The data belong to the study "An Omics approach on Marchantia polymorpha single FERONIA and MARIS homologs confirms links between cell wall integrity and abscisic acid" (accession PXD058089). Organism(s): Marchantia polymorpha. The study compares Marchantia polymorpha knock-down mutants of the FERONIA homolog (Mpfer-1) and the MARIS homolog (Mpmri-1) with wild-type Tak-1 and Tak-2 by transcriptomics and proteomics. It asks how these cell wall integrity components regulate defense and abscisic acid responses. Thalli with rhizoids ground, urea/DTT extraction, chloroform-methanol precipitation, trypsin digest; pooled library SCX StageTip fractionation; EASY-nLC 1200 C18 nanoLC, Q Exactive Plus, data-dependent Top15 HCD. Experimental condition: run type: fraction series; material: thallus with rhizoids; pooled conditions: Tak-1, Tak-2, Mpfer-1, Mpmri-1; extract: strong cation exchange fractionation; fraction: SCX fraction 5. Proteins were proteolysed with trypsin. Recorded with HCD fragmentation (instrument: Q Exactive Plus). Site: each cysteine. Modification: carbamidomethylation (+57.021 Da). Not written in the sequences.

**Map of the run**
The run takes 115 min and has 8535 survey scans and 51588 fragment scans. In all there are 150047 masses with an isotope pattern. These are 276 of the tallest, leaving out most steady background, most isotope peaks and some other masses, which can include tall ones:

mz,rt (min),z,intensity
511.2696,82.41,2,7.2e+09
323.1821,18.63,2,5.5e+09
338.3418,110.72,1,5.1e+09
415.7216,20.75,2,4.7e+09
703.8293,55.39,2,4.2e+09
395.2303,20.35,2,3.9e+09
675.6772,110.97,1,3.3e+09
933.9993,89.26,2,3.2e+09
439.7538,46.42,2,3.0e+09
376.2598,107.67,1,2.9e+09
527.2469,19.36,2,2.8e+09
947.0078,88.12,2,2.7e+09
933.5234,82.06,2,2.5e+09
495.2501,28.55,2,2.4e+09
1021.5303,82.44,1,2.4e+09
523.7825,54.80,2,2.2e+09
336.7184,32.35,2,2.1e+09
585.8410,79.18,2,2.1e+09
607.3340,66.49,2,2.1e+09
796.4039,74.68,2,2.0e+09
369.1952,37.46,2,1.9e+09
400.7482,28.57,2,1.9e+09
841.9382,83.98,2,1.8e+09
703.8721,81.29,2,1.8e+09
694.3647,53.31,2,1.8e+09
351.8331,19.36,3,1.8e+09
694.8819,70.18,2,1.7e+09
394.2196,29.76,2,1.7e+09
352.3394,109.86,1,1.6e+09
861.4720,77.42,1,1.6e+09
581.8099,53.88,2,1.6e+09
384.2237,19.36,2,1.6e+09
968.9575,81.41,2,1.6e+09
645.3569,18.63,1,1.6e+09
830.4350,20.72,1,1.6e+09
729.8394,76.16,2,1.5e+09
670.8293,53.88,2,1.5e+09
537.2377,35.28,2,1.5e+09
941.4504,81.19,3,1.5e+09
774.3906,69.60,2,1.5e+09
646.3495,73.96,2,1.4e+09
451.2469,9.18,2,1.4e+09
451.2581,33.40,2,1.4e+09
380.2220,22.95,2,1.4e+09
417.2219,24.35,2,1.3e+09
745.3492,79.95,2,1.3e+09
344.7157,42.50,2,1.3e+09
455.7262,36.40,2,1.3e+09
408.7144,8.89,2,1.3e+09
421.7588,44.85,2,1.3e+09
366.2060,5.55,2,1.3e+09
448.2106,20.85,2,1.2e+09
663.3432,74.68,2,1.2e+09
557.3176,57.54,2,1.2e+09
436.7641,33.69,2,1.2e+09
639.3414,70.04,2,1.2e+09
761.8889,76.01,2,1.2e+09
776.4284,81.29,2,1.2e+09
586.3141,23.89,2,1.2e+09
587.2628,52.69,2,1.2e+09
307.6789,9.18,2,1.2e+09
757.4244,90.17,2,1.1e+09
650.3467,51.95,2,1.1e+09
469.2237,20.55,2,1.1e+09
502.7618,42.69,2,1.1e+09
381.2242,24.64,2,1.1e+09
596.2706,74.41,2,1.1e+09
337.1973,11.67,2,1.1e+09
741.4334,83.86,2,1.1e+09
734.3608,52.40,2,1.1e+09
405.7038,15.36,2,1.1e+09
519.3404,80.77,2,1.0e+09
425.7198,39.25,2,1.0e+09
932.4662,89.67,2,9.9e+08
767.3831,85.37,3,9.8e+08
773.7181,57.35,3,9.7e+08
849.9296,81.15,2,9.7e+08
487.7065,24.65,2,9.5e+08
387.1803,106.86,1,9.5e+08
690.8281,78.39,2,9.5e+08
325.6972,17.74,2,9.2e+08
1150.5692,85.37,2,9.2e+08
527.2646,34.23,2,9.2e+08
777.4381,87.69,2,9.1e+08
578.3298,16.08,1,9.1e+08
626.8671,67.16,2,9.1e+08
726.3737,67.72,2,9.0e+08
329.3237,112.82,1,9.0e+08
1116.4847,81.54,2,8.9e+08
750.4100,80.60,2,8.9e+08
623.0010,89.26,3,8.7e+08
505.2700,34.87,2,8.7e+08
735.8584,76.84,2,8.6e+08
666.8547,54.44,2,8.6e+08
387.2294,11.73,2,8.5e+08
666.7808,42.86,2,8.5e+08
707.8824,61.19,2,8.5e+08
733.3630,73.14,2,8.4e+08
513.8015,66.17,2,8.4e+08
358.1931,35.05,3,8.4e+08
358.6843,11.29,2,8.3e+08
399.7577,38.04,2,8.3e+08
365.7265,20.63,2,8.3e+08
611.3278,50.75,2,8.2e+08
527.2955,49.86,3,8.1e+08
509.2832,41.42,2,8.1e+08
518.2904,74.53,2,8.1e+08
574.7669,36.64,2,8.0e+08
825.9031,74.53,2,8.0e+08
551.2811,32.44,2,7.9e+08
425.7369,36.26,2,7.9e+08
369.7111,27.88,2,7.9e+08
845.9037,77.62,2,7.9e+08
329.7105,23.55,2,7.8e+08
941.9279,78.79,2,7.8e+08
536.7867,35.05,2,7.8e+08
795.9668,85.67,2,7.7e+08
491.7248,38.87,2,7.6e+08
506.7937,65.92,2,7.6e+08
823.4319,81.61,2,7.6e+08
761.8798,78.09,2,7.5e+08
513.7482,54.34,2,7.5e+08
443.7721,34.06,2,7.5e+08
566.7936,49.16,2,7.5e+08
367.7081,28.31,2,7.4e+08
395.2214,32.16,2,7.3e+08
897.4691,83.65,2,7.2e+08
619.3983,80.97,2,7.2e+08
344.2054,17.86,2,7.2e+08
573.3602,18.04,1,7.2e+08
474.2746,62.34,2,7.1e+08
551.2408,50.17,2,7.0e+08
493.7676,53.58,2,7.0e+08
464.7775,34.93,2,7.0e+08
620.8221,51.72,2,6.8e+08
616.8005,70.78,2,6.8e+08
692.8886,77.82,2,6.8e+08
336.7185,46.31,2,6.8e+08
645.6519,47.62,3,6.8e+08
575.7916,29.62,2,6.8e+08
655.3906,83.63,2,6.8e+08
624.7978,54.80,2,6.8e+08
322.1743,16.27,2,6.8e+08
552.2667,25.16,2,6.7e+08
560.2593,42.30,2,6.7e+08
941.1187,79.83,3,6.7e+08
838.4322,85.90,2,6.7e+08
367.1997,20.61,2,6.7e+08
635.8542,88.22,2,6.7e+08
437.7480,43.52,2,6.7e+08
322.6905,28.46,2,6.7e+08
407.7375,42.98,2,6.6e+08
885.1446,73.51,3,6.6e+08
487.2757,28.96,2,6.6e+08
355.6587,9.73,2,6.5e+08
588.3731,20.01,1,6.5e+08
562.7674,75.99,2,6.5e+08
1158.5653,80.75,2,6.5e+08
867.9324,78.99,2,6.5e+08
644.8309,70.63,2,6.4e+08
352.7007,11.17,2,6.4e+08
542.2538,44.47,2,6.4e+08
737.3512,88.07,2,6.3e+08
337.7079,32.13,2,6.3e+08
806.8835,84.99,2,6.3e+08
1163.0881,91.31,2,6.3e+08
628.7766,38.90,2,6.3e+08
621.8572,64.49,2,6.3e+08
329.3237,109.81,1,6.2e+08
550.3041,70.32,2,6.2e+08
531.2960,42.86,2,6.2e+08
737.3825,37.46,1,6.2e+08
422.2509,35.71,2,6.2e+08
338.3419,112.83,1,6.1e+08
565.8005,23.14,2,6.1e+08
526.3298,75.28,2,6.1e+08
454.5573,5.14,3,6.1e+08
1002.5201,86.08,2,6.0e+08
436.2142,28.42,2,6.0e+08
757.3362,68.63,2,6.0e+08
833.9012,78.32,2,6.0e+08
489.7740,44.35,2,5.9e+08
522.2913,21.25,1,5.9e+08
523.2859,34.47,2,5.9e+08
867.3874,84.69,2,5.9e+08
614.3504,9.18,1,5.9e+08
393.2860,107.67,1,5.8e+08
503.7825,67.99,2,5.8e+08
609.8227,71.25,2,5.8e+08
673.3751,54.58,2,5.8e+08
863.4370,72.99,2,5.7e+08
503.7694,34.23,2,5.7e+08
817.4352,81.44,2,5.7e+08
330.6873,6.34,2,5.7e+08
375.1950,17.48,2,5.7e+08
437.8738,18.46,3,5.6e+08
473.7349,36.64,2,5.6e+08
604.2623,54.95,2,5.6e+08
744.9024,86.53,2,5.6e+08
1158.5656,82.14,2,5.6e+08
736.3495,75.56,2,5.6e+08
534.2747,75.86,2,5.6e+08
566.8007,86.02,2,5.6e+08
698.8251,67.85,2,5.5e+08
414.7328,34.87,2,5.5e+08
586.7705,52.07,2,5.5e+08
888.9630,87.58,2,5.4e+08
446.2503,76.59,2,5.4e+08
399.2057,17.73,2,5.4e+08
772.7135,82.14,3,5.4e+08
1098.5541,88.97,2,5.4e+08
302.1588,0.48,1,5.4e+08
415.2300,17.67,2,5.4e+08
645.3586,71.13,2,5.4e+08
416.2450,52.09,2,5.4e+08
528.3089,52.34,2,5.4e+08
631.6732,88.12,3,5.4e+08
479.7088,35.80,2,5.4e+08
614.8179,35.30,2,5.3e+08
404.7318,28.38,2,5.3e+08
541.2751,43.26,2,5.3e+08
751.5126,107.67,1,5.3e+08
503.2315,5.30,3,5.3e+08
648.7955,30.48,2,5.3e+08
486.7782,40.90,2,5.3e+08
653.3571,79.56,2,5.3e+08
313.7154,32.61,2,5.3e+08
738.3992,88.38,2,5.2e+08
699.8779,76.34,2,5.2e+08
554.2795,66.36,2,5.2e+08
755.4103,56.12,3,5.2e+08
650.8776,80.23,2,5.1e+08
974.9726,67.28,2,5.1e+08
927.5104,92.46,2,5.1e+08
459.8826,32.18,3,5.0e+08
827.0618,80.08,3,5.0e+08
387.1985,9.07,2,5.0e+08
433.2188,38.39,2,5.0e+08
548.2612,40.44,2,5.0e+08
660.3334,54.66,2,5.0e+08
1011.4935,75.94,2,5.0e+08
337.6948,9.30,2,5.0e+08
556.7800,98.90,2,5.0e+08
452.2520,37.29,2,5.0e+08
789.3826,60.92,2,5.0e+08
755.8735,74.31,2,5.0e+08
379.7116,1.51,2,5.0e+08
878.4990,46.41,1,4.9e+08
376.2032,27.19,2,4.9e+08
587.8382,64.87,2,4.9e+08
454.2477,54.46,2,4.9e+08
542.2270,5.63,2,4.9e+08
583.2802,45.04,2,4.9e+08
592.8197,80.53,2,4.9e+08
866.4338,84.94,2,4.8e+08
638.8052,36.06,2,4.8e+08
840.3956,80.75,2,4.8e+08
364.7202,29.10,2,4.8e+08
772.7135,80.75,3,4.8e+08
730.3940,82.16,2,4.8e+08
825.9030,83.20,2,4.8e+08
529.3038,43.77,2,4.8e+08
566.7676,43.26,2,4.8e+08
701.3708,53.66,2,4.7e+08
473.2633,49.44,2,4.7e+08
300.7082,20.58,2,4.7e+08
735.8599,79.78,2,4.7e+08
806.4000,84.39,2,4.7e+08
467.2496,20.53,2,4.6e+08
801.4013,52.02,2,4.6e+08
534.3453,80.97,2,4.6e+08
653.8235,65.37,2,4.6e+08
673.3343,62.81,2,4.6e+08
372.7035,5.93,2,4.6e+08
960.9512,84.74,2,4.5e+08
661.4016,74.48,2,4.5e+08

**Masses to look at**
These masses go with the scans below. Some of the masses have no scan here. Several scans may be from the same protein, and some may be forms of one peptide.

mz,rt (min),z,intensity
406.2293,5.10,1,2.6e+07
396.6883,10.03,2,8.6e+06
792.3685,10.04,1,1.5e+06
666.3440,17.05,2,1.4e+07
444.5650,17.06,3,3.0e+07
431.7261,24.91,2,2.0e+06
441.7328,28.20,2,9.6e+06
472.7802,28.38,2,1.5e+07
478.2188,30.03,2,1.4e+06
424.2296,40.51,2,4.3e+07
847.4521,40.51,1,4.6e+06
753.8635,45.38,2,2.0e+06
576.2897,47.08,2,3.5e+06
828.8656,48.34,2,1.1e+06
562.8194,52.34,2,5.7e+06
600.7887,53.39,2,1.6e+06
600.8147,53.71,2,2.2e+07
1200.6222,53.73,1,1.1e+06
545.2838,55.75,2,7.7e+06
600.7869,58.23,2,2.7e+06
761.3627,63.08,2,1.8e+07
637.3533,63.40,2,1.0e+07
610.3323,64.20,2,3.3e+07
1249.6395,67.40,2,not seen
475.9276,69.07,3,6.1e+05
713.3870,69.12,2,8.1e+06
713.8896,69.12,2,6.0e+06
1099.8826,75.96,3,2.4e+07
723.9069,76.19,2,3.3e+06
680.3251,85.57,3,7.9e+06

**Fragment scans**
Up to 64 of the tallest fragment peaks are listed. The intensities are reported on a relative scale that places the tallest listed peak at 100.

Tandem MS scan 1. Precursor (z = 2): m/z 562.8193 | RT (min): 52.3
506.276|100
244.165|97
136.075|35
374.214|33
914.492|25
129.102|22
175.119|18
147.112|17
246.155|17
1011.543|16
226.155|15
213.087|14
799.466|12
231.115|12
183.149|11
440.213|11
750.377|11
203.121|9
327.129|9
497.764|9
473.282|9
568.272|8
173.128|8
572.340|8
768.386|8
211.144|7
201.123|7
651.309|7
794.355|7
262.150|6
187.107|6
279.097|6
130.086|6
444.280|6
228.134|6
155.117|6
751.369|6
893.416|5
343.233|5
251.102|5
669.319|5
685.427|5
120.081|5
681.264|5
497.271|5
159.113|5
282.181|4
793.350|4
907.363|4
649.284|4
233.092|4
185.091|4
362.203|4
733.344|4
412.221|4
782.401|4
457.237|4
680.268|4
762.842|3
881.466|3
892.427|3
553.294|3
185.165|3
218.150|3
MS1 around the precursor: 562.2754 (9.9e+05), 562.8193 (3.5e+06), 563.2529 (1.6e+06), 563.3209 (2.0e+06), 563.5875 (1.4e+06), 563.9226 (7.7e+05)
Possible sequences:
- IPDNLQTVPK, low
- LPDNLQTVPK, low
Mass alone cannot separate the I and L versions.
Protein: Disease resistance R13L4/SHOC-2-like LRR domain-containing protein (Mp_4g22040, A0AAF6BCH5)
Fragment assignments, assuming the first: 129.102 y1-H2O | 130.086 y1-NH3 | 147.112 y1 | 173.128 int. TV-CO | 183.149 a2 | 185.091 int. PD-CO | 201.123 int. TV | 211.144 b2 | 213.087 int. PD | 226.155 y2-H2O | 228.134 int. NL | 244.165 y2 | 327.129 int. PDN | 343.233 y3 | 412.221 a4 | 440.213 b4 | 444.280 y4 | 457.237 int. NLQT | 497.271 y9-H2O(2+) | 497.764 y9-NH3(2+) | 506.276 y9(2+) | 553.294 b5 | 568.272 int. PDNLQ | 572.340 y5 | 669.319 int. PDNLQT | 685.427 y6 | 782.401 b7 | 799.466 y7 | 881.466 b8 | 914.492 y8 | 1011.543 y9

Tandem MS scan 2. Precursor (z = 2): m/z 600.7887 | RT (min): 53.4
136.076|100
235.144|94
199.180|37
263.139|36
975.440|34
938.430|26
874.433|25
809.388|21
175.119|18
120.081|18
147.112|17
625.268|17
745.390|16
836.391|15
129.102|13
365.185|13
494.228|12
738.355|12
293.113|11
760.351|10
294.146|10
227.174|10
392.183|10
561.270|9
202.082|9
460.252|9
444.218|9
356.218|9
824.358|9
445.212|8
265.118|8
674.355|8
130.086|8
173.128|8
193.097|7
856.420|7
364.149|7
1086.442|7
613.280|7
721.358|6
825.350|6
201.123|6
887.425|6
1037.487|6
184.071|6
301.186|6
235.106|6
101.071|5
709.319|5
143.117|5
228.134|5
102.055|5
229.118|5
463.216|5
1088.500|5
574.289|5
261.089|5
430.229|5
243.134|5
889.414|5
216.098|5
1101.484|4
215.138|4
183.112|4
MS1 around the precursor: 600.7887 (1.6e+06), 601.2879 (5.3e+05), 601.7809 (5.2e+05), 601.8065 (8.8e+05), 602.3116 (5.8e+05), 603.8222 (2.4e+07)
Possible sequences:
- VYEALMEAM(+15.99)K, very high
Protein: Uncharacterized protein (AXG93_3415s1180, A0A176WE90)
Fragment assignments: 102.055 immonium E | 129.102 y1-H2O | 130.086 y1-NH3 | 136.076 immonium Y | 147.112 y1 | 235.144 a2 | 261.089 int. ME | 263.139 b2 | 265.118 int. YE-CO | 293.113 int. YE | 294.146 y2 | 301.186 y3-CH4SO | 364.149 int. YEA | 365.185 y3 | 392.183 b3 | 430.229 y4-CH4SO | 445.212 b4-H2O | 463.216 b4 | 494.228 y4 | 561.270 y5-CH4SO | 625.268 y5 | 674.355 y6-CH4SO | 738.355 y6 | 745.390 y7-CH4SO | 809.388 y7 | 836.391 b7 | 874.433 y8-CH4SO | 889.414 b8-H2O | 938.430 y8 | 1101.484 y9

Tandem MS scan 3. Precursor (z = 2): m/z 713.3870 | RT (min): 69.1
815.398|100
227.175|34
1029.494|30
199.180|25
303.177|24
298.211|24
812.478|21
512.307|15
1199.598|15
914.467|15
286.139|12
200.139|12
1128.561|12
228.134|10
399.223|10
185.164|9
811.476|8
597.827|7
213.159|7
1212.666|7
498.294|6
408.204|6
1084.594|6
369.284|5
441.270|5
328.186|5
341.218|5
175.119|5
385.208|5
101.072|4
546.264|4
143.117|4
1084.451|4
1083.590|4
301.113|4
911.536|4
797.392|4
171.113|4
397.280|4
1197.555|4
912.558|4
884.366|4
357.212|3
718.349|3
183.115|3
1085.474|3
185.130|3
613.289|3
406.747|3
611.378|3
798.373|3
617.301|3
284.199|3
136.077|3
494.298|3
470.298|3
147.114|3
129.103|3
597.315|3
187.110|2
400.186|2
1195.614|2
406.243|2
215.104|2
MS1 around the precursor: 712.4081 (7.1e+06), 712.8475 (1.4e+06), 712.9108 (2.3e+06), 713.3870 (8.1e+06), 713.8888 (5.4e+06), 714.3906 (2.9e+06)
Possible sequences:
- LLAVDVPTAGADQR, very high
Protein: Uncharacterized protein (AXG93_4009s1260, A0A176W413)
Fragment assignments: 143.117 int. AV-CO | 171.113 int. AV | 175.119 y1 | 199.180 a2 | 215.104 int. VD | 227.175 b2 | 284.199 int. LAV | 286.139 int. AVD | 298.211 b3 | 303.177 y2 | 369.284 a4 | 385.208 int. AVDV | 397.280 b4 | 399.223 int. LAVD | 408.204 y8(2+) | 494.298 b5-H2O | 512.307 b5 | 546.264 y5 | 611.378 b6 | 617.301 y6 | 718.349 y7 | 797.392 y8-H2O | 798.373 y8-NH3 | 815.398 y8 | 914.467 y9 | 1029.494 y10 | 1128.561 y11 | 1199.598 y12

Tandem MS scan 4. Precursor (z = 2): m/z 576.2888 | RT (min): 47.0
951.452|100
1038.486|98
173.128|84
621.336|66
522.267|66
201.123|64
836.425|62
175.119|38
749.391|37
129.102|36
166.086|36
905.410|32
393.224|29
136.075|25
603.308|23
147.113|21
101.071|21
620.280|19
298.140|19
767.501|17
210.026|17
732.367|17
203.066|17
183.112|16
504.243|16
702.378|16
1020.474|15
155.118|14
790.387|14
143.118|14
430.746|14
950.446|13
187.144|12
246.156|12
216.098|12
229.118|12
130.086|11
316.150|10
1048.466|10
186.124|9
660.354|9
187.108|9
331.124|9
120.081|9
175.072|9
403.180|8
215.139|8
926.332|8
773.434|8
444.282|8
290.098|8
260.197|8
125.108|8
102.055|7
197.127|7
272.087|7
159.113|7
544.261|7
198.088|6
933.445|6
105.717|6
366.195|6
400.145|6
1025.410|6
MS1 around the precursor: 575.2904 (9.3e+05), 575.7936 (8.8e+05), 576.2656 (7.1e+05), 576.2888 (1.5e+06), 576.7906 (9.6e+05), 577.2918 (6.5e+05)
Possible sequences:
- LSDSQVEFAR, very high
Protein: Uncharacterized protein (Mp_4g09750, A0AAF6B878)
Fragment assignments: 101.071 immonium Q | 102.055 immonium E | 120.081 immonium F | 173.128 a2 | 175.072 int. SD-CO | 175.119 y1 | 183.112 b2-H2O | 198.088 int. SQ-H2O | 201.123 b2 | 203.066 int. SD | 216.098 int. SQ | 229.118 int. VE | 246.156 y2 | 272.087 int. SDS-H2O | 290.098 int. SDS | 298.140 b3-H2O | 316.150 b3 | 331.124 int. DSQ | 366.195 y6-H2O(2+) | 393.224 y3 | 403.180 b4 | 504.243 int. QVEF | 522.267 y4 | 621.336 y5 | 732.367 y6-NH3 | 749.391 y6 | 836.425 y7 | 933.445 y8-H2O | 951.452 y8 | 1020.474 y9-H2O | 1038.486 y9

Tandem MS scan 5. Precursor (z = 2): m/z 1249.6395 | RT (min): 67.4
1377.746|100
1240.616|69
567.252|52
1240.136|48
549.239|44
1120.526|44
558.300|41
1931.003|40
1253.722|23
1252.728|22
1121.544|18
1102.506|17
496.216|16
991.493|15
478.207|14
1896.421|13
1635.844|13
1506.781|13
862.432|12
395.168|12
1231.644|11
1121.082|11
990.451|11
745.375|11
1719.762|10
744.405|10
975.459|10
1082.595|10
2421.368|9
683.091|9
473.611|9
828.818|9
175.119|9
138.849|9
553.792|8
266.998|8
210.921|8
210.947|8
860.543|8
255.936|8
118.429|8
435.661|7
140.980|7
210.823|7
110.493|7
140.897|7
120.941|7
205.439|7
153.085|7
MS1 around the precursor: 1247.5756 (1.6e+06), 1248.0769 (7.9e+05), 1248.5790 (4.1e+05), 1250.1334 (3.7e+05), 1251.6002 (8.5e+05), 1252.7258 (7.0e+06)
Possible sequences:
- EGAHTAPVVEEPPTPAAVSVPAQSR with an M+1 precursor, high
Protein: histone deacetylase (AXG93_4193s1210, A0A176W531)
Fragment assignments: 175.119 y1 | 395.168 b4 | 478.207 b5-H2O | 496.216 b5 | 549.239 b6-H2O | 558.300 y5 | 567.252 b6 | 744.405 y7 | 862.432 b9 | 991.493 b10 | 1082.595 y11 | 1102.506 b11-H2O | 1120.526 b11 | 1240.136 p-H2O(2+) | 1240.616 p-NH3(2+) | 1377.746 y14 | 1506.781 y15 | 1635.844 y16 | 1931.003 y19

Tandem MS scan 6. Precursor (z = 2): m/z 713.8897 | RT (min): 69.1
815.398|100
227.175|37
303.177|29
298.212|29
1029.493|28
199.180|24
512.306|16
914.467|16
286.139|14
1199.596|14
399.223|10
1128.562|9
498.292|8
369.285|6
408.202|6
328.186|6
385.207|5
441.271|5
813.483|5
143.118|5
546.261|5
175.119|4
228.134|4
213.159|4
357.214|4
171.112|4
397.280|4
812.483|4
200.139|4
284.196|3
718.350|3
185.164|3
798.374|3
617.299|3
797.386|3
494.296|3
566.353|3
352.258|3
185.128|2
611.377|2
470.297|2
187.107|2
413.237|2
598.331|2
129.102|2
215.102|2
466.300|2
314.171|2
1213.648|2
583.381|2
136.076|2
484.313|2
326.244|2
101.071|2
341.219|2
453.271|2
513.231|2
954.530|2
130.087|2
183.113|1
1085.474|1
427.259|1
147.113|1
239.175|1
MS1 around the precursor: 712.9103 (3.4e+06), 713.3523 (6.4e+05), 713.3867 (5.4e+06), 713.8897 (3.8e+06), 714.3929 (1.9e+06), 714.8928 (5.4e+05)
Possible sequences:
- LLAVDVPTAGADQR with an M+1 precursor, very high
Protein: Uncharacterized protein (AXG93_4009s1260, A0A176W413)
Fragment assignments: 101.071 immonium Q | 143.118 int. AV-CO | 171.112 int. AV | 175.119 y1 | 185.128 int. LA | 187.107 int. VD-CO | 199.180 a2 | 215.102 int. VD | 227.175 b2 | 284.196 int. LAV | 286.139 int. AVD | 298.212 b3 | 303.177 y2 | 314.171 int. VDV | 369.285 a4 | 385.207 int. AVDV | 397.280 b4 | 399.223 int. LAVD | 408.202 y8(2+) | 484.313 a5 | 494.296 b5-H2O | 512.306 b5 | 513.231 int. PTAGAD | 546.261 y5 | 583.381 a6 | 611.377 b6 | 617.299 y6 | 718.350 y7 | 797.386 y8-H2O | 798.374 y8-NH3 | 815.398 y8 | 914.467 y9 | 1029.493 y10 | 1128.562 y11 | 1199.596 y12

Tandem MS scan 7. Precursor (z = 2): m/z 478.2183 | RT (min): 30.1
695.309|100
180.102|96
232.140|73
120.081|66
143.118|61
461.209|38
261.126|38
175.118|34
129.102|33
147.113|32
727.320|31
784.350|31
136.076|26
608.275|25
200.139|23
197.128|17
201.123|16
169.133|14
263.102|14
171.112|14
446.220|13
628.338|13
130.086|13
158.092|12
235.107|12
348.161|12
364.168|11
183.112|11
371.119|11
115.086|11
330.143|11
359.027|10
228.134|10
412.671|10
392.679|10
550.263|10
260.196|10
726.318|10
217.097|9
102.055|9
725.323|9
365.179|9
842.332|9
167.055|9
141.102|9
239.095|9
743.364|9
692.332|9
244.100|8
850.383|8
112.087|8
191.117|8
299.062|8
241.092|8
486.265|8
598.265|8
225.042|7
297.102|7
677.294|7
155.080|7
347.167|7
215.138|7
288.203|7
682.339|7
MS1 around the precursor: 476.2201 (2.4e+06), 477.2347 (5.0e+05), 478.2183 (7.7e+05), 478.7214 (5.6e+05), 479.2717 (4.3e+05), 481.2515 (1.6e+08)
Possible sequences:
- LM(+15.99)SFGGN(+0.98)GR, very high
Protein: Arf-GAP domain-containing protein (AXG93_2515s1440, A0A176W7T4)
Fragment assignments: 112.087 immonium R-NH3 | 120.081 immonium F | 158.092 y1-NH3 | 175.118 y1 | 197.128 b2-CH4SO | 232.140 y2 | 261.126 b2 | 330.143 b3-H2O | 347.167 y3 | 348.161 b3 | 412.671 y8-H2O(2+) | 446.220 p-CH4SO(2+) | 461.209 y5 | 608.275 y6 | 677.294 y7-H2O | 695.309 y7

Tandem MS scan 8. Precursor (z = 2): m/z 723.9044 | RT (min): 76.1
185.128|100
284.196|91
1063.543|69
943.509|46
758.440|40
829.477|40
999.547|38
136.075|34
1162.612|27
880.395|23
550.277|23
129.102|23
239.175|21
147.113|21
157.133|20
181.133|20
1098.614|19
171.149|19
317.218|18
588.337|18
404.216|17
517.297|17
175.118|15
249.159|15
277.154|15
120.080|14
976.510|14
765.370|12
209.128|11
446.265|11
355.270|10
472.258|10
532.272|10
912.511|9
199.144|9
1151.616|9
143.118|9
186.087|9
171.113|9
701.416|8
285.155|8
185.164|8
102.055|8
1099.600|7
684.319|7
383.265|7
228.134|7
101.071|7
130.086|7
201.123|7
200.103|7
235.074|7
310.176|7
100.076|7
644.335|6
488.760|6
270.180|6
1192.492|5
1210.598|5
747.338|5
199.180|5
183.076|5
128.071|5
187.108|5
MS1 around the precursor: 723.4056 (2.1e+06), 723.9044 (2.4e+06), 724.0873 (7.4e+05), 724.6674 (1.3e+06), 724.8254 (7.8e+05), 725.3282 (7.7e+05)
Possible sequences:
- LAVVSM(+15.99)AGLAAEGLK with an M+1 precursor, very high
Protein: Uncharacterized protein (AXG93_3415s1180, A0A176WE90)
Fragment assignments: 102.055 immonium E | 129.102 y1-H2O | 130.086 y1-NH3 | 143.118 int. AV-CO | 147.113 y1 | 157.133 a2 | 171.113 int. AV | 171.149 int. VV-CO | 185.128 b2 | 187.108 int. VS | 199.144 int. VV | 235.074 int. SM(+15.99) | 270.180 int. AVV | 284.196 b3 | 317.218 y3 | 355.270 a4 | 383.265 b4 | 488.760 y10(2+) | 517.297 y5 | 532.272 y11(2+) | 588.337 y6 | 701.416 y7 | 758.440 y8 | 829.477 y9 | 912.511 y10-CH4SO | 976.510 y10 | 999.547 y11-CH4SO | 1063.543 y11 | 1098.614 y12-CH4SO | 1162.612 y12

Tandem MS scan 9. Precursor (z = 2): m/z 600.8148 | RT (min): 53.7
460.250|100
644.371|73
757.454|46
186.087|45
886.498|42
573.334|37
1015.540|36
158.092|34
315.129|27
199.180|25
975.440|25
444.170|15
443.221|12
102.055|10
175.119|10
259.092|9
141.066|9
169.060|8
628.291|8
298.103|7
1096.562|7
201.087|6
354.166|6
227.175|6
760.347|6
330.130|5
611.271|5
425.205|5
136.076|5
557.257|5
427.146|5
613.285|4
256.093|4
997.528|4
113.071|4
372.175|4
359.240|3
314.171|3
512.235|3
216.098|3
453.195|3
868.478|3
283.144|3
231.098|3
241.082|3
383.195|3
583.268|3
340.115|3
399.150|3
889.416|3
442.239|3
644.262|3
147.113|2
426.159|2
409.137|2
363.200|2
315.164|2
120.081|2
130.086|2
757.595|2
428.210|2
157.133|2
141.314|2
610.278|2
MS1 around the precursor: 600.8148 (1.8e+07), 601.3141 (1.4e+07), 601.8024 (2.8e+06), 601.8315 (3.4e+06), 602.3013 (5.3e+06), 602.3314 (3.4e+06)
Possible sequences:
- NAEELAIPSTR, very high
Protein: Uncharacterized protein (AXG93_3415s1180, A0A176WE90)
Fragment assignments: 102.055 immonium E | 158.092 a2 | 169.060 b2-NH3 | 175.119 y1 | 186.087 b2 | 201.087 int. AE | 231.098 int. EE-CO | 241.082 int. EE-H2O | 259.092 int. EE | 298.103 b3-NH3 | 314.171 int. ELA | 315.129 b3 | 330.130 int. AEE | 354.166 int. EEL-H2O | 363.200 y3 | 372.175 int. EEL | 426.159 b4-H2O | 427.146 b4-NH3 | 442.239 y4-H2O | 443.221 y4-NH3 | 444.170 b4 | 460.250 y4 | 557.257 b5 | 573.334 y5 | 610.278 b6-H2O | 611.271 b6-NH3 | 628.291 b6 | 644.371 y6 | 757.454 y7 | 886.498 y8 | 997.528 y9-H2O | 1015.540 y9

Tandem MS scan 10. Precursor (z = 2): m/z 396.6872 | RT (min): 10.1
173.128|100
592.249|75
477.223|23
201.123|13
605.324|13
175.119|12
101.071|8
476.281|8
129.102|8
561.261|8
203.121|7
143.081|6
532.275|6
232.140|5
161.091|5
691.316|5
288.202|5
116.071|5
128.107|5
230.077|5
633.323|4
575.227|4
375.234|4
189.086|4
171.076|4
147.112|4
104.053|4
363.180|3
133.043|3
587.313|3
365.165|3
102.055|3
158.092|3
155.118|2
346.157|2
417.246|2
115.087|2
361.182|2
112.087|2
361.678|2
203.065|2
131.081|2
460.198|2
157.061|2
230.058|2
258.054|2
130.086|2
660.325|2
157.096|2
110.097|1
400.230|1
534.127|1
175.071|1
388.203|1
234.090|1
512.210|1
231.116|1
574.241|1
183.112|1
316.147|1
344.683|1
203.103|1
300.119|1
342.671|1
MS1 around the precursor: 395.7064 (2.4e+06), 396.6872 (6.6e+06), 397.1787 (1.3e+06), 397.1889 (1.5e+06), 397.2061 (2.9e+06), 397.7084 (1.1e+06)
Possible sequences:
- TVDNMGR, very high
Protein: GATA-type transcription activator N-terminal domain-containing protein (Mp_5g14220, A0AAF6BI88)
Fragment assignments: 104.053 immonium M | 112.087 immonium R-NH3 | 158.092 y1-NH3 | 173.128 a2 | 175.119 y1 | 183.112 b2-H2O | 201.123 b2 | 230.077 int. DN | 232.140 y2 | 316.147 b3 | 363.180 y3 | 460.198 y4-NH3 | 477.223 y4 | 574.241 y5-H2O | 575.227 y5-NH3 | 592.249 y5 | 691.316 y6

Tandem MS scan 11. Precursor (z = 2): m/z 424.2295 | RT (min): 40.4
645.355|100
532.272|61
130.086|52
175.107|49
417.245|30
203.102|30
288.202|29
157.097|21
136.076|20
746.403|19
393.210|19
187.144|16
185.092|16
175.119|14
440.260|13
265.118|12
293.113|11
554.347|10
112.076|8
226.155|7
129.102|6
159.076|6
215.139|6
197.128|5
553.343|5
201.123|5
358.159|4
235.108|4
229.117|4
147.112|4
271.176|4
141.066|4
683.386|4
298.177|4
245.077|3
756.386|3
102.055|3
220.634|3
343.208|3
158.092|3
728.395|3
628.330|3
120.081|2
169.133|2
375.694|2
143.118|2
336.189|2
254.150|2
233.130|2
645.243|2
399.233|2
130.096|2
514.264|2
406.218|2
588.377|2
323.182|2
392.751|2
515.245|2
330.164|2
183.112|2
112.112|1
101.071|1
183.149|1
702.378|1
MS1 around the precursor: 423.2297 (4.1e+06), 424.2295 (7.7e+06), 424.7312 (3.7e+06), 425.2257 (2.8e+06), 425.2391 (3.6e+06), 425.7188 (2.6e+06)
Possible sequences:
- TTLDELR, very high
Protein: Uncharacterized protein (AXG93_3415s1180, A0A176WE90)
Fragment assignments: 102.055 immonium E | 158.092 y1-NH3 | 175.107 a2 | 175.119 y1 | 185.092 b2-H2O | 187.144 int. TL-CO | 197.128 int. TL-H2O | 201.123 int. LD-CO | 203.102 b2 | 215.139 int. TL | 229.117 int. LD | 245.077 int. DE | 271.176 y2-NH3 | 288.202 y2 | 298.177 b3-H2O | 323.182 y5(2+) | 330.164 int. TLD | 358.159 int. LDE | 399.233 y3-H2O | 417.245 y3 | 514.264 y4-H2O | 515.245 y4-NH3 | 532.272 y4 | 628.330 y5-NH3 | 645.355 y5 | 728.395 y6-H2O | 746.403 y6

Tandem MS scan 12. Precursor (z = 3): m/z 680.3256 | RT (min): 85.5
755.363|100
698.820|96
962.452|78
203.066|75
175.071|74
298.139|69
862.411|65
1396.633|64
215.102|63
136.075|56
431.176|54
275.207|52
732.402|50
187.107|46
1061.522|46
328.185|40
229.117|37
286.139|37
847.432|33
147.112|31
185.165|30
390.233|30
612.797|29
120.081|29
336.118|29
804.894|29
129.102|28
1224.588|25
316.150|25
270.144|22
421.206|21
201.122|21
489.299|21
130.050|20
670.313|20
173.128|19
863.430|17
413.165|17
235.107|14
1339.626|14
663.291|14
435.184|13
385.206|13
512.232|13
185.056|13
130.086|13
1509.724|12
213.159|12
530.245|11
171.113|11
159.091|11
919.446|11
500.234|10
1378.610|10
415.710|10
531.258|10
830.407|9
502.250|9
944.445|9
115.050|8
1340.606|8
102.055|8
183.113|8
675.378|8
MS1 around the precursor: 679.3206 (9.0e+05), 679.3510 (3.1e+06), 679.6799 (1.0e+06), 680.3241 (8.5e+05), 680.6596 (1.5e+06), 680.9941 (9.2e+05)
Possible sequences:
- DSIDVIGDYVDDGWVDKK, very high
Protein: GATA-type transcription activator N-terminal domain-containing protein (Mp_5g14220, A0AAF6BI88)
Fragment assignments: 129.102 y1-H2O | 130.086 y1-NH3 | 136.075 immonium Y | 147.112 y1 | 159.091 immonium W | 171.113 int. IG | 173.128 int. SI-CO | 175.071 a2 | 183.113 int. SI-H2O | 185.056 b2-H2O | 185.165 int. VI-CO | 187.107 y3-NH3(2+) | 201.122 int. SI | 203.066 b2 | 213.159 int. VI | 215.102 int. DV | 229.117 int. ID | 275.207 y2 | 286.139 int. IGD | 298.139 b3-H2O | 316.150 b3 | 328.185 int. IDV | 336.118 int. GDY | 385.206 int. DVIG | 390.233 y3 | 413.165 b4-H2O | 431.176 b4 | 435.184 int. GDYV | 489.299 y4 | 502.250 a5 | 512.232 b5-H2O | 530.245 b5 | 612.797 y10(2+) | 670.313 y11(2+) | 675.378 y5 | 698.820 y12(2+) | 732.402 y6 | 755.363 y13(2+) | 804.894 y14(2+) | 830.407 y7-NH3 | 847.432 y7 | 862.411 y15(2+) | 944.445 y8-H2O | 962.452 y8 | 1061.522 y9 | 1224.588 y10 | 1396.633 y12 | 1509.724 y13

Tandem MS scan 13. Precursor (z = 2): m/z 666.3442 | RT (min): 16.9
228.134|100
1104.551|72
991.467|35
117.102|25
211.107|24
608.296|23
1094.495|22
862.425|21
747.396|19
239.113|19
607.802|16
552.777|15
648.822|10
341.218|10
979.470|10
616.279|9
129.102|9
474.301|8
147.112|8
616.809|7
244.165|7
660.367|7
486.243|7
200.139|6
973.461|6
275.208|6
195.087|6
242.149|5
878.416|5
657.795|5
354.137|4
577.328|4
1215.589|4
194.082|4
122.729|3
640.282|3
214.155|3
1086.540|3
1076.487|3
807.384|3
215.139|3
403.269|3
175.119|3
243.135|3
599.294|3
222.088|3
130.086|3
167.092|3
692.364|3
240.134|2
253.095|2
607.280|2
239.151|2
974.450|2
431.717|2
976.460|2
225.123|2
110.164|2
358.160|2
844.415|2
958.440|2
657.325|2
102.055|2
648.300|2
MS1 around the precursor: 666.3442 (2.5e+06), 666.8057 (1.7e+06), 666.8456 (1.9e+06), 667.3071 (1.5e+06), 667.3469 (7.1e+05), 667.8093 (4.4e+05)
Possible sequences:
- VQIEDSGEAQKK, very high
Protein: Arf-GAP domain-containing protein (AXG93_2515s1440, A0A176W7T4)
Fragment assignments: 102.055 immonium E | 129.102 y1-H2O | 130.086 y1-NH3 | 147.112 y1 | 200.139 a2 | 211.107 b2-NH3 | 214.155 int. QI-CO | 215.139 int. IE-CO | 225.123 int. IE-H2O | 228.134 b2 | 242.149 int. QI | 243.135 int. IE | 275.208 y2 | 341.218 b3 | 358.160 int. IED | 403.269 y3 | 431.717 y8(2+) | 474.301 y4 | 552.777 y10(2+) | 607.802 y11-H2O(2+) | 608.296 y11-NH3(2+) | 616.809 y11(2+) | 660.367 y6 | 747.396 y7 | 844.415 y8-H2O | 862.425 y8 | 973.461 y9-H2O | 991.467 y9 | 1086.540 y10-H2O | 1104.551 y10 | 1215.589 y11-NH3
Another precursor seems to contribute: THDTADDTTLSR (2+), giving 175.119 y1 | 239.113 b2 | 577.328 y5 | 807.384 y7 | 878.416 y8 | 979.470 y9 | 1094.495 y10

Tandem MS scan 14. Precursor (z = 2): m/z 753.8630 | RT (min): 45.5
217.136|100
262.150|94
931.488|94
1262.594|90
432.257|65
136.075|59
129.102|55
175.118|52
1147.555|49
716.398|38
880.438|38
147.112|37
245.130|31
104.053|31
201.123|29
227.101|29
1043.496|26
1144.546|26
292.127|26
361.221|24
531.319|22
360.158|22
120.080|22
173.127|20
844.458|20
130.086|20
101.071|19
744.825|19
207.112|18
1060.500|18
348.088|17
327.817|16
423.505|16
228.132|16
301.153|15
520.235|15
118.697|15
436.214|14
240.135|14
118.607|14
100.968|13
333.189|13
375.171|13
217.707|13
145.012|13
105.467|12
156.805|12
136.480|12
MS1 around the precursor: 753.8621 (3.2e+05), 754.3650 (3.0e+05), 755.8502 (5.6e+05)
Possible sequences:
- M(+15.99)LDAESQNAVAVSR, high
Protein: a variant or close relative of Disease resistance R13L4/SHOC-2-like LRR domain-containing protein (Mp_4g22040, A0AAF6BCH5)
Fragment assignments: 101.071 immonium Q | 104.053 immonium M | 175.118 y1 | 262.150 y2 | 361.221 y3 | 432.257 y4 | 531.319 y5 | 716.398 y7 | 844.458 y8 | 931.488 y9 | 1043.496 y10-NH3

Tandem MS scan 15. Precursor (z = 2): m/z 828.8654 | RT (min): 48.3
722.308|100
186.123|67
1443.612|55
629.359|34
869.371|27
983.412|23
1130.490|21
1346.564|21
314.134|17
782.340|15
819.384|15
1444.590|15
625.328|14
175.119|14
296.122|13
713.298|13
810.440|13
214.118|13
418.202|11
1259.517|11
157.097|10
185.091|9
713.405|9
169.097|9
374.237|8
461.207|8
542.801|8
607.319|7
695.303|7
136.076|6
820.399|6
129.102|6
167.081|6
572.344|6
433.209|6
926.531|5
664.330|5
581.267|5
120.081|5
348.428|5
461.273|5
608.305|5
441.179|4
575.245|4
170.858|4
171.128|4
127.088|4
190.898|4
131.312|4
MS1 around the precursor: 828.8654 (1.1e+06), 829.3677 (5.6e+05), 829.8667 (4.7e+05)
Possible sequences:
- NVPSEFNSSNYNER, very high
Protein: Disease resistance R13L4/SHOC-2-like LRR domain-containing protein (Mp_4g22040, A0AAF6BCH5)
Fragment assignments: 120.081 immonium F | 136.076 immonium Y | 157.097 int. PS-CO | 167.081 int. PS-H2O | 175.119 y1 | 185.091 int. PS | 186.123 a2 | 214.118 b2 | 296.122 int. PSE-H2O | 314.134 int. PSE | 418.202 y3 | 575.245 int. PSEFN | 581.267 y4 | 695.303 y5 | 713.298 y12-H2O(2+) | 722.308 y12(2+) | 782.340 y6 | 869.371 y7 | 983.412 y8 | 1130.490 y9 | 1259.517 y10 | 1346.564 y11 | 1443.612 y12

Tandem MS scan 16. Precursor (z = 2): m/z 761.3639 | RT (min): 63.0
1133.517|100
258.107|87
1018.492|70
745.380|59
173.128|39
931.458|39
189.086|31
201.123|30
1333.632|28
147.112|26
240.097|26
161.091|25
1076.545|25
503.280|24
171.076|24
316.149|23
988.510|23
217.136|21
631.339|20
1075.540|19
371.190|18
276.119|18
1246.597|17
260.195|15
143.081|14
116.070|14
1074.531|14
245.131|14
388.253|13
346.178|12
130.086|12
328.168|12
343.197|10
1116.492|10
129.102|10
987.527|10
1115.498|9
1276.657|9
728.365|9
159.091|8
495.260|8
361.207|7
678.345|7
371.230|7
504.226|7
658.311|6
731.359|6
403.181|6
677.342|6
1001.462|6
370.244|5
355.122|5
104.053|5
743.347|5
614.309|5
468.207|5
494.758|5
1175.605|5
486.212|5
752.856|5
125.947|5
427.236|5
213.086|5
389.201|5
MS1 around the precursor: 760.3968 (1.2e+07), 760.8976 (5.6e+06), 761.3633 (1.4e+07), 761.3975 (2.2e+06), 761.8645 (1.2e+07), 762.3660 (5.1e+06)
Possible sequences:
- STSLDSWNQDQLK, very high
Protein: Arf-GAP domain-containing protein (AXG93_2515s1440, A0A176W7T4)
Fragment assignments: 129.102 y1-H2O | 130.086 y1-NH3 | 147.112 y1 | 159.091 immonium W | 161.091 a2 | 171.076 b2-H2O | 173.128 int. SL-CO | 189.086 b2 | 201.123 int. SL | 258.107 b3-H2O | 260.195 y2 | 276.119 b3 | 316.149 int. SLD | 361.207 a4 | 370.244 y3-H2O | 371.190 b4-H2O | 371.230 y3-NH3 | 388.253 y3 | 389.201 b4 | 403.181 int. SLDS | 486.212 b5-H2O | 503.280 y4 | 504.226 b5 | 614.309 y5-NH3 | 631.339 y5 | 658.311 y11-H2O(2+) | 745.380 y6 | 931.458 y7 | 1001.462 y8-NH3 | 1018.492 y8 | 1115.498 y9-H2O | 1116.492 y9-NH3 | 1133.517 y9 | 1246.597 y10 | 1333.632 y11

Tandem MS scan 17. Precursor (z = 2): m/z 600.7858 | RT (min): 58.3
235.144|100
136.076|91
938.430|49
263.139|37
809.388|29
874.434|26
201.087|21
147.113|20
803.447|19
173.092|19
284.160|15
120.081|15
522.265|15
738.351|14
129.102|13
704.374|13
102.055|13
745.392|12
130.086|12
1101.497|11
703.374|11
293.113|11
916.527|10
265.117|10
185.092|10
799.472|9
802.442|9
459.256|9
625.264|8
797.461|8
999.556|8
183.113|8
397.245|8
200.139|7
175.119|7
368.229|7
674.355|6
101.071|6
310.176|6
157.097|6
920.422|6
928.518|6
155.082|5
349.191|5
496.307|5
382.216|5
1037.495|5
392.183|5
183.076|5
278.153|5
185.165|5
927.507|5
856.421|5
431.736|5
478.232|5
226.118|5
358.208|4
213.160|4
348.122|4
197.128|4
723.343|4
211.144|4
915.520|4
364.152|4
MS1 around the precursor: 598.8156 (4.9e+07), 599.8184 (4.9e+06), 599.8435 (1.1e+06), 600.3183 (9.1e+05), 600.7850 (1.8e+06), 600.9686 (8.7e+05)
The same precursor as scan 2, but 5 min later. A modification may sit on another residue here, which would move the fragments between the two sites. Recurring here: that scan's b2, b3, y1, y5, y6, y7, y8 and y9.
Possible sequences:
- VYEALM(+15.99)EAMK, very high
Protein: Uncharacterized protein (AXG93_3415s1180, A0A176WE90)
Fragment assignments: 102.055 immonium E | 129.102 y1-H2O | 130.086 y1-NH3 | 136.076 immonium Y | 147.113 y1 | 173.092 int. EA-CO | 183.076 int. EA-H2O | 201.087 int. EA | 235.144 a2 | 263.139 b2 | 265.117 int. YE-CO | 278.153 y2 | 293.113 int. YE | 348.122 int. M(+15.99)EA | 349.191 y3 | 364.152 int. YEA | 392.183 b3 | 478.232 y4 | 625.264 y5 | 674.355 y6-CH4SO | 723.343 b6 | 738.351 y6 | 745.392 y7-CH4SO | 809.388 y7 | 874.434 y8-CH4SO | 920.422 y8-H2O | 938.430 y8 | 1037.495 y9-CH4SO | 1101.497 y9
Another precursor seems to contribute: SPVLVATDVAAR (2+), giving 175.119 y1 | 185.092 b2 | 284.160 b3 | 397.245 b4 | 703.374 y7 | 802.442 y8 | 915.520 y9

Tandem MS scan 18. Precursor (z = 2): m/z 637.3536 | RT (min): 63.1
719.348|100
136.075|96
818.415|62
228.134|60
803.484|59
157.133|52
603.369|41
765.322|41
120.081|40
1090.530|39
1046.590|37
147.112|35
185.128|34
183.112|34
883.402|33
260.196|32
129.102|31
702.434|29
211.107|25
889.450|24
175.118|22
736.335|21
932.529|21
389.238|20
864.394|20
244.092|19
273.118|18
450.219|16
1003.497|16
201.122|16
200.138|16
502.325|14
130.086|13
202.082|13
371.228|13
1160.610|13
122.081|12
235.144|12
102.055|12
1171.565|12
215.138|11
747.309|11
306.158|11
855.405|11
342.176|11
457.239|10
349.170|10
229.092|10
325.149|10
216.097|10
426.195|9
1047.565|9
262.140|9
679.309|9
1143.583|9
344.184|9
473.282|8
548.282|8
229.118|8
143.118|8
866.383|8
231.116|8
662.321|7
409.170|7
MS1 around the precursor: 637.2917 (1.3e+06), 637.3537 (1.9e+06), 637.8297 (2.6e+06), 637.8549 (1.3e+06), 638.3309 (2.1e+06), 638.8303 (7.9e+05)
Possible sequences:
- LNNETVTIELK, very high
Protein: Small nuclear ribonucleoprotein Sm D1 (AXG93_1052s1160, A0A176VV48)
Fragment assignments: 102.055 immonium E | 129.102 y1-H2O | 130.086 y1-NH3 | 147.112 y1 | 200.138 a2 | 211.107 b2-NH3 | 228.134 b2 | 260.196 y2 | 325.149 b3-NH3 | 342.176 b3 | 371.228 y3-H2O | 389.238 y3 | 502.325 y4 | 603.369 y5 | 702.434 y6 | 803.484 y7 | 932.529 y8 | 1143.583 y10-NH3 | 1160.610 y10
Another precursor seems to contribute: ALSNAVGNLEMR (2+), giving 175.118 y1 | 185.128 b2 | 306.158 y2 | 457.239 b5 | 548.282 y4 | 719.348 y6 | 818.415 y7 | 889.450 y8 | 1003.497 y9 | 1090.530 y10

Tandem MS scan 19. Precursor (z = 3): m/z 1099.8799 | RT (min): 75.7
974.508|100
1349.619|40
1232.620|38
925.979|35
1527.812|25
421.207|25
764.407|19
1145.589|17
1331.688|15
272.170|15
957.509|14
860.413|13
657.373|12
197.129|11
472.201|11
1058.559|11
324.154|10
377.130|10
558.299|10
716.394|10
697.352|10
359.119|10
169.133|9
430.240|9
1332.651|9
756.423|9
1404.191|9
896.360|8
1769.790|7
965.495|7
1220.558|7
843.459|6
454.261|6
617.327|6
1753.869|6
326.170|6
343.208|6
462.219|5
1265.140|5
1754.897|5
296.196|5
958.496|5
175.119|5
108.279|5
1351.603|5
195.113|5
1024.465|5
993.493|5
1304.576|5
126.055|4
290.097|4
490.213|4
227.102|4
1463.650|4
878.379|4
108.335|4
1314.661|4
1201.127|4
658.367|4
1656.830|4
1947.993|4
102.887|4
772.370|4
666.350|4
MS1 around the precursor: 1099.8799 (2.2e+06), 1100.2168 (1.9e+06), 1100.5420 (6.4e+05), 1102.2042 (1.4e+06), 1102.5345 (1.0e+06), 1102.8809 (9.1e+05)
Possible sequences:
- SSDSIYDQKPVEPPPEPVVSSTNSVVQSAPR with an M+1 precursor, very high
Protein: Arf-GAP domain-containing protein (AXG93_2515s1440, A0A176W7T4)
Fragment assignments: 169.133 int. PV-CO | 175.119 y1 | 195.113 int. PP | 197.129 int. PV | 227.102 int. EP | 272.170 y2 | 290.097 b3 | 296.196 int. PVV | 324.154 int. EPP | 326.170 int. PVE | 343.208 y3 | 359.119 b4-H2O | 377.130 b4 | 421.207 int. EPPP | 430.240 y4 | 462.219 a5 | 472.201 b5-H2O | 490.213 b5 | 558.299 y5 | 617.327 int. PVEPPP | 657.373 y6 | 666.350 y13(2+) | 756.423 y7 | 764.407 y15(2+) | 772.370 b14(2+) | 843.459 y8 | 896.360 b8 | 925.979 y18(2+) | 957.509 y9 | 965.495 y19-H2O(2+) | 974.508 y19(2+) | 1024.465 b9 | 1058.559 y10 | 1145.589 y11 | 1201.127 y23(2+) | 1232.620 y12 | 1314.661 y13-NH3 | 1331.688 y13 | 1349.619 b12 | 1404.191 y26(2+) | 1527.812 y15 | 1656.830 y16 | 1947.993 y19

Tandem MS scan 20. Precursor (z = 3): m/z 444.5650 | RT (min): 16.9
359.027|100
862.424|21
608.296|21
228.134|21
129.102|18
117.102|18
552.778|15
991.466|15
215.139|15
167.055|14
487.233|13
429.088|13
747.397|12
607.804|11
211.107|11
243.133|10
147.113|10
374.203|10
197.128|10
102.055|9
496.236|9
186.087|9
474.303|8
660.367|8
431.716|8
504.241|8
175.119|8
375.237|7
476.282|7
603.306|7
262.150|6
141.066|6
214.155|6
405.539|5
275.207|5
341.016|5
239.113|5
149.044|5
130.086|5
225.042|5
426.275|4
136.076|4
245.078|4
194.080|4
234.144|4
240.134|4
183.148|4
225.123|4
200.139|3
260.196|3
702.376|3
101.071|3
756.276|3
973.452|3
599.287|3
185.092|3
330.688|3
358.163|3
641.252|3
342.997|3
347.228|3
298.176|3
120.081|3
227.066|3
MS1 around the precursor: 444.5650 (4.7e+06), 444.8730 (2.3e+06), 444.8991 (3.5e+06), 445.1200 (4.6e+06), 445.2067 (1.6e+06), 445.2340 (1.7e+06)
Same neutral mass as scan 13, in a different charge state and at about the same time. Recurring here: scan 13's y2, y4, y6, y7, y8, y8(2+), y9 and y10(2+).
Possible sequences:
- VQIEDSGEAQKK, very high
Protein: Arf-GAP domain-containing protein (AXG93_2515s1440, A0A176W7T4)
Fragment assignments: 101.071 immonium Q | 102.055 immonium E | 129.102 y1-H2O | 130.086 y1-NH3 | 147.113 y1 | 200.139 a2 | 211.107 b2-NH3 | 228.134 b2 | 275.207 y2 | 330.688 y6(2+) | 358.163 int. IED | 374.203 y7(2+) | 431.716 y8(2+) | 474.303 y4 | 487.233 y9-H2O(2+) | 496.236 y9(2+) | 552.778 y10(2+) | 607.804 y11-H2O(2+) | 608.296 y11-NH3(2+) | 660.367 y6 | 747.397 y7 | 862.424 y8 | 973.452 y9-H2O | 991.466 y9
Another precursor seems to contribute: THDTADDTTLSR (3+), giving 175.119 y1 | 239.113 b2 | 262.150 y2 | 375.237 y3 | 476.282 y4 | 641.252 b6 | 756.276 b7

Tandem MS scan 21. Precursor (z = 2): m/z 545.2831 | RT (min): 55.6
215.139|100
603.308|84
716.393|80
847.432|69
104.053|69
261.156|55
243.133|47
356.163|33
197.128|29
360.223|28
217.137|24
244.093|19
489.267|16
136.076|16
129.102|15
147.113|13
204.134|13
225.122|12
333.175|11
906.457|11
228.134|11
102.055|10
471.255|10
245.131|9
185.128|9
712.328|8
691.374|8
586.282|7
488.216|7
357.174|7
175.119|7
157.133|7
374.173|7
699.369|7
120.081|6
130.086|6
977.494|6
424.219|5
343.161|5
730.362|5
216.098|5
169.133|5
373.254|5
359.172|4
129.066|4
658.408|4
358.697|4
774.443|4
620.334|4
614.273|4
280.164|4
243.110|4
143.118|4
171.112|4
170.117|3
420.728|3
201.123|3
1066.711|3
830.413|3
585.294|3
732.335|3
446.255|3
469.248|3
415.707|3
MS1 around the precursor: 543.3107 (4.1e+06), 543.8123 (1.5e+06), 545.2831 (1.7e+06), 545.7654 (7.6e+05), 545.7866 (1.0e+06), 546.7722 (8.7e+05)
Possible sequences:
- ELMLNEVGGK, very high
Protein: Disease resistance R13L4/SHOC-2-like LRR domain-containing protein (Mp_4g22040, A0AAF6BCH5)
Fragment assignments: 102.055 a1 | 104.053 immonium M | 129.102 y1-H2O | 130.086 y1-NH3 | 147.113 y1 | 204.134 y2 | 215.139 a2 | 216.098 int. NE-CO | 217.137 int. LM-CO | 225.122 b2-H2O | 228.134 int. LN | 243.133 b2 | 244.093 int. NE | 245.131 int. LM | 261.156 y3 | 343.161 int. NEV | 356.163 b3-H2O | 357.174 int. LNE | 358.697 y7(2+) | 359.172 int. MLN | 360.223 y4 | 374.173 b3 | 415.707 y8-NH3(2+) | 424.219 y8(2+) | 469.248 b4-H2O | 471.255 y5-H2O | 488.216 int. MLNE | 489.267 y5 | 585.294 y6-H2O | 586.282 y6-NH3 | 603.308 y6 | 699.369 y7-NH3 | 712.328 b6-H2O | 716.393 y7 | 830.413 y8-NH3 | 847.432 y8

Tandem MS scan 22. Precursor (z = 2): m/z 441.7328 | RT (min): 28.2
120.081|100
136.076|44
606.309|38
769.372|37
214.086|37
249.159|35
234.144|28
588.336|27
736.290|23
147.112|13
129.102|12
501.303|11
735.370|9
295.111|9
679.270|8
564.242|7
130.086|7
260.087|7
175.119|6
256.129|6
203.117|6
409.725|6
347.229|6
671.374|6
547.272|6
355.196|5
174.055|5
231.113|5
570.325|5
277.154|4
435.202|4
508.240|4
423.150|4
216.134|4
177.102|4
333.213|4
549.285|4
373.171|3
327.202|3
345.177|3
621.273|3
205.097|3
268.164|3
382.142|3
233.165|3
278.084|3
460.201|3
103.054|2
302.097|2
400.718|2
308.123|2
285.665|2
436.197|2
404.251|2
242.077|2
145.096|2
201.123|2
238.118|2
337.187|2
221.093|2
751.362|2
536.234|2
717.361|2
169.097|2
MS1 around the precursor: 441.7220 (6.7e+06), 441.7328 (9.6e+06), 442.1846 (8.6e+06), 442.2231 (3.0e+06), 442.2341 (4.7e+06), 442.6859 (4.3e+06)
Possible sequences:
- IYGSDISK, very high
Protein: Disease resistance R13L4/SHOC-2-like LRR domain-containing protein (Mp_4g22040, A0AAF6BCH5)
Fragment assignments: 129.102 y1-H2O | 130.086 y1-NH3 | 136.076 immonium Y | 147.112 y1 | 216.134 y2-H2O | 234.144 y2 | 242.077 int. GSD-H2O | 249.159 a2 | 260.087 int. GSD | 277.154 b2 | 308.123 int. YGS | 347.229 y3 | 373.171 int. GSDI | 423.150 int. YGSD | 508.240 a5 | 536.234 b5 | 549.285 y5 | 606.309 y6 | 751.362 y7-H2O | 769.372 y7

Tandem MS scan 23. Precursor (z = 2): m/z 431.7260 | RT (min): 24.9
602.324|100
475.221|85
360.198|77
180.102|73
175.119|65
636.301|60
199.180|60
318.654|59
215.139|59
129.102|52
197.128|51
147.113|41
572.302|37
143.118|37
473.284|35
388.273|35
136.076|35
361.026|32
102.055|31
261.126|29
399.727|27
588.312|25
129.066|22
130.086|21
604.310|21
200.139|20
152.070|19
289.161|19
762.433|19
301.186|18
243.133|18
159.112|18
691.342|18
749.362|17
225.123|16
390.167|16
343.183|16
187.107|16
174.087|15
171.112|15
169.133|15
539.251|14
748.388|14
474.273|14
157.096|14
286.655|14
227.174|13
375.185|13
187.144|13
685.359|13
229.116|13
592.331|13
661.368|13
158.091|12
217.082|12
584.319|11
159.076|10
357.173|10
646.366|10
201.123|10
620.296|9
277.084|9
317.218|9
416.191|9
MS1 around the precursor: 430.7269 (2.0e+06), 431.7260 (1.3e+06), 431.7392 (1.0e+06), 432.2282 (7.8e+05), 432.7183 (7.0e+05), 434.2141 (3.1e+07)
Possible sequences:
- LM(+15.99)ELAGGR, high
Protein: histone deacetylase (AXG93_4193s1210, A0A176W531)
Fragment assignments: 102.055 immonium E | 158.091 y1-NH3 | 175.119 y1 | 197.128 b2-CH4SO | 261.126 b2 | 289.161 y3 | 343.183 y7-CH4SO(2+) | 360.198 y4 | 375.185 y7(2+) | 390.167 b3 | 399.727 p-CH4SO(2+) | 473.284 y5 | 584.319 y6-H2O | 602.324 y6 | 685.359 y7-CH4SO | 749.362 y7

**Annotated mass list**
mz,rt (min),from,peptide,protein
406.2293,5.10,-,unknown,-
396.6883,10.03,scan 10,TVDNMGR,GATA-type transcription activator N-terminal domain-containing protein (A0AAF6BI88)
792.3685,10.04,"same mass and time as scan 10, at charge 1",TVDNMGR,GATA-type transcription activator N-terminal domain-containing protein (A0AAF6BI88)
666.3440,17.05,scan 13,VQIEDSGEAQKK,Arf-GAP domain-containing protein (A0A176W7T4)
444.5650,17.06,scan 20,VQIEDSGEAQKK,Arf-GAP domain-containing protein (A0A176W7T4)
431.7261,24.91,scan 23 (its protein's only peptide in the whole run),LM(+15.99)ELAGGR,histone deacetylase (A0A176W531) (rests on one peptide)
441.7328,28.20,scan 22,IYGSDISK,Disease resistance R13L4/SHOC-2-like LRR domain-containing protein (A0AAF6BCH5)
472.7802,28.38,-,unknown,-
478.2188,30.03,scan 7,LM(+15.99)SFGGN(+0.98)GR,Arf-GAP domain-containing protein (A0A176W7T4)
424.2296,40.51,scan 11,TTLDELR,Uncharacterized protein (A0A176WE90)
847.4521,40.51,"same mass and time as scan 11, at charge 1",TTLDELR,Uncharacterized protein (A0A176WE90)
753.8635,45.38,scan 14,M(+15.99)LDAESQNAVAVSR,a variant or close relative of Disease resistance R13L4/SHOC-2-like LRR domain-containing protein (A0AAF6BCH5)
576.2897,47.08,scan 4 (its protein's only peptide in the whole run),LSDSQVEFAR,Uncharacterized protein (A0AAF6B878) (rests on one peptide)
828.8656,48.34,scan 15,NVPSEFNSSNYNER,Disease resistance R13L4/SHOC-2-like LRR domain-containing protein (A0AAF6BCH5)
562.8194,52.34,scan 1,IPDNLQTVPK (I or L uncertain),Disease resistance R13L4/SHOC-2-like LRR domain-containing protein (A0AAF6BCH5)
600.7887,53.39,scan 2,VYEALMEAM(+15.99)K,Uncharacterized protein (A0A176WE90)
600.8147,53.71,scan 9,NAEELAIPSTR,Uncharacterized protein (A0A176WE90)
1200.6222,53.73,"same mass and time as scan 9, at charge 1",NAEELAIPSTR,Uncharacterized protein (A0A176WE90)
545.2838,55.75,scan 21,ELMLNEVGGK,Disease resistance R13L4/SHOC-2-like LRR domain-containing protein (A0AAF6BCH5)
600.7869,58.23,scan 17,VYEALM(+15.99)EAMK,Uncharacterized protein (A0A176WE90)
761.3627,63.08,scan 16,STSLDSWNQDQLK,Arf-GAP domain-containing protein (A0A176W7T4)
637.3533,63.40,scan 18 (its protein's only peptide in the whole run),LNNETVTIELK,Small nuclear ribonucleoprotein Sm D1 (A0A176VV48) (rests on one peptide)
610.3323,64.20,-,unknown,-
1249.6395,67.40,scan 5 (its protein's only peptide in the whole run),EGAHTAPVVEEPPTPAAVSVPAQSR with an M+1 precursor,histone deacetylase (A0A176W531) (rests on one peptide)
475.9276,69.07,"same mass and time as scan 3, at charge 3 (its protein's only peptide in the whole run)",LLAVDVPTAGADQR,Uncharacterized protein (A0A176W413) (rests on one peptide)
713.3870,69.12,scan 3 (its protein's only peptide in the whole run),LLAVDVPTAGADQR,Uncharacterized protein (A0A176W413) (rests on one peptide)
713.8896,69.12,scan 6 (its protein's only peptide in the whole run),LLAVDVPTAGADQR with an M+1 precursor,Uncharacterized protein (A0A176W413) (rests on one peptide)
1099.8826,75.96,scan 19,SSDSIYDQKPVEPPPEPVVSSTNSVVQSAPR with an M+1 precursor,Arf-GAP domain-containing protein (A0A176W7T4)
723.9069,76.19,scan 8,LAVVSM(+15.99)AGLAAEGLK with an M+1 precursor,Uncharacterized protein (A0A176WE90)
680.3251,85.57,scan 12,DSIDVIGDYVDDGWVDKK,GATA-type transcription activator N-terminal domain-containing protein (A0AAF6BI88)

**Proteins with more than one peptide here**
- Scans 1, 14, 15, 21 and 22: 5 peptides of Disease resistance R13L4/SHOC-2-like LRR domain-containing protein (Mp_4g22040, A0AAF6BCH5) or of its close relatives.
- Scans 2, 8, 9, 11 and 17: 4 peptides of Uncharacterized protein (AXG93_3415s1180, A0A176WE90). These scans cover residues 86-92, 123-133, 258-272 and 323-332 of its 347 residues.
- Scans 5 and 23: 2 peptides of histone deacetylase (AXG93_4193s1210, A0A176W531). These scans cover residues 636-643 and 795-819 of its 875 residues.
- Scans 7, 13, 16, 19 and 20: 4 peptides of Arf-GAP domain-containing protein (AXG93_2515s1440, A0A176W7T4). These scans cover residues 78-99, 234-264 and 317-328 of its 452 residues.
- Scans 10 and 12: 2 peptides of GATA-type transcription activator N-terminal domain-containing protein (Mp_5g14220, A0AAF6BI88). These scans cover residues 126-143 and 157-163 of its 185 residues.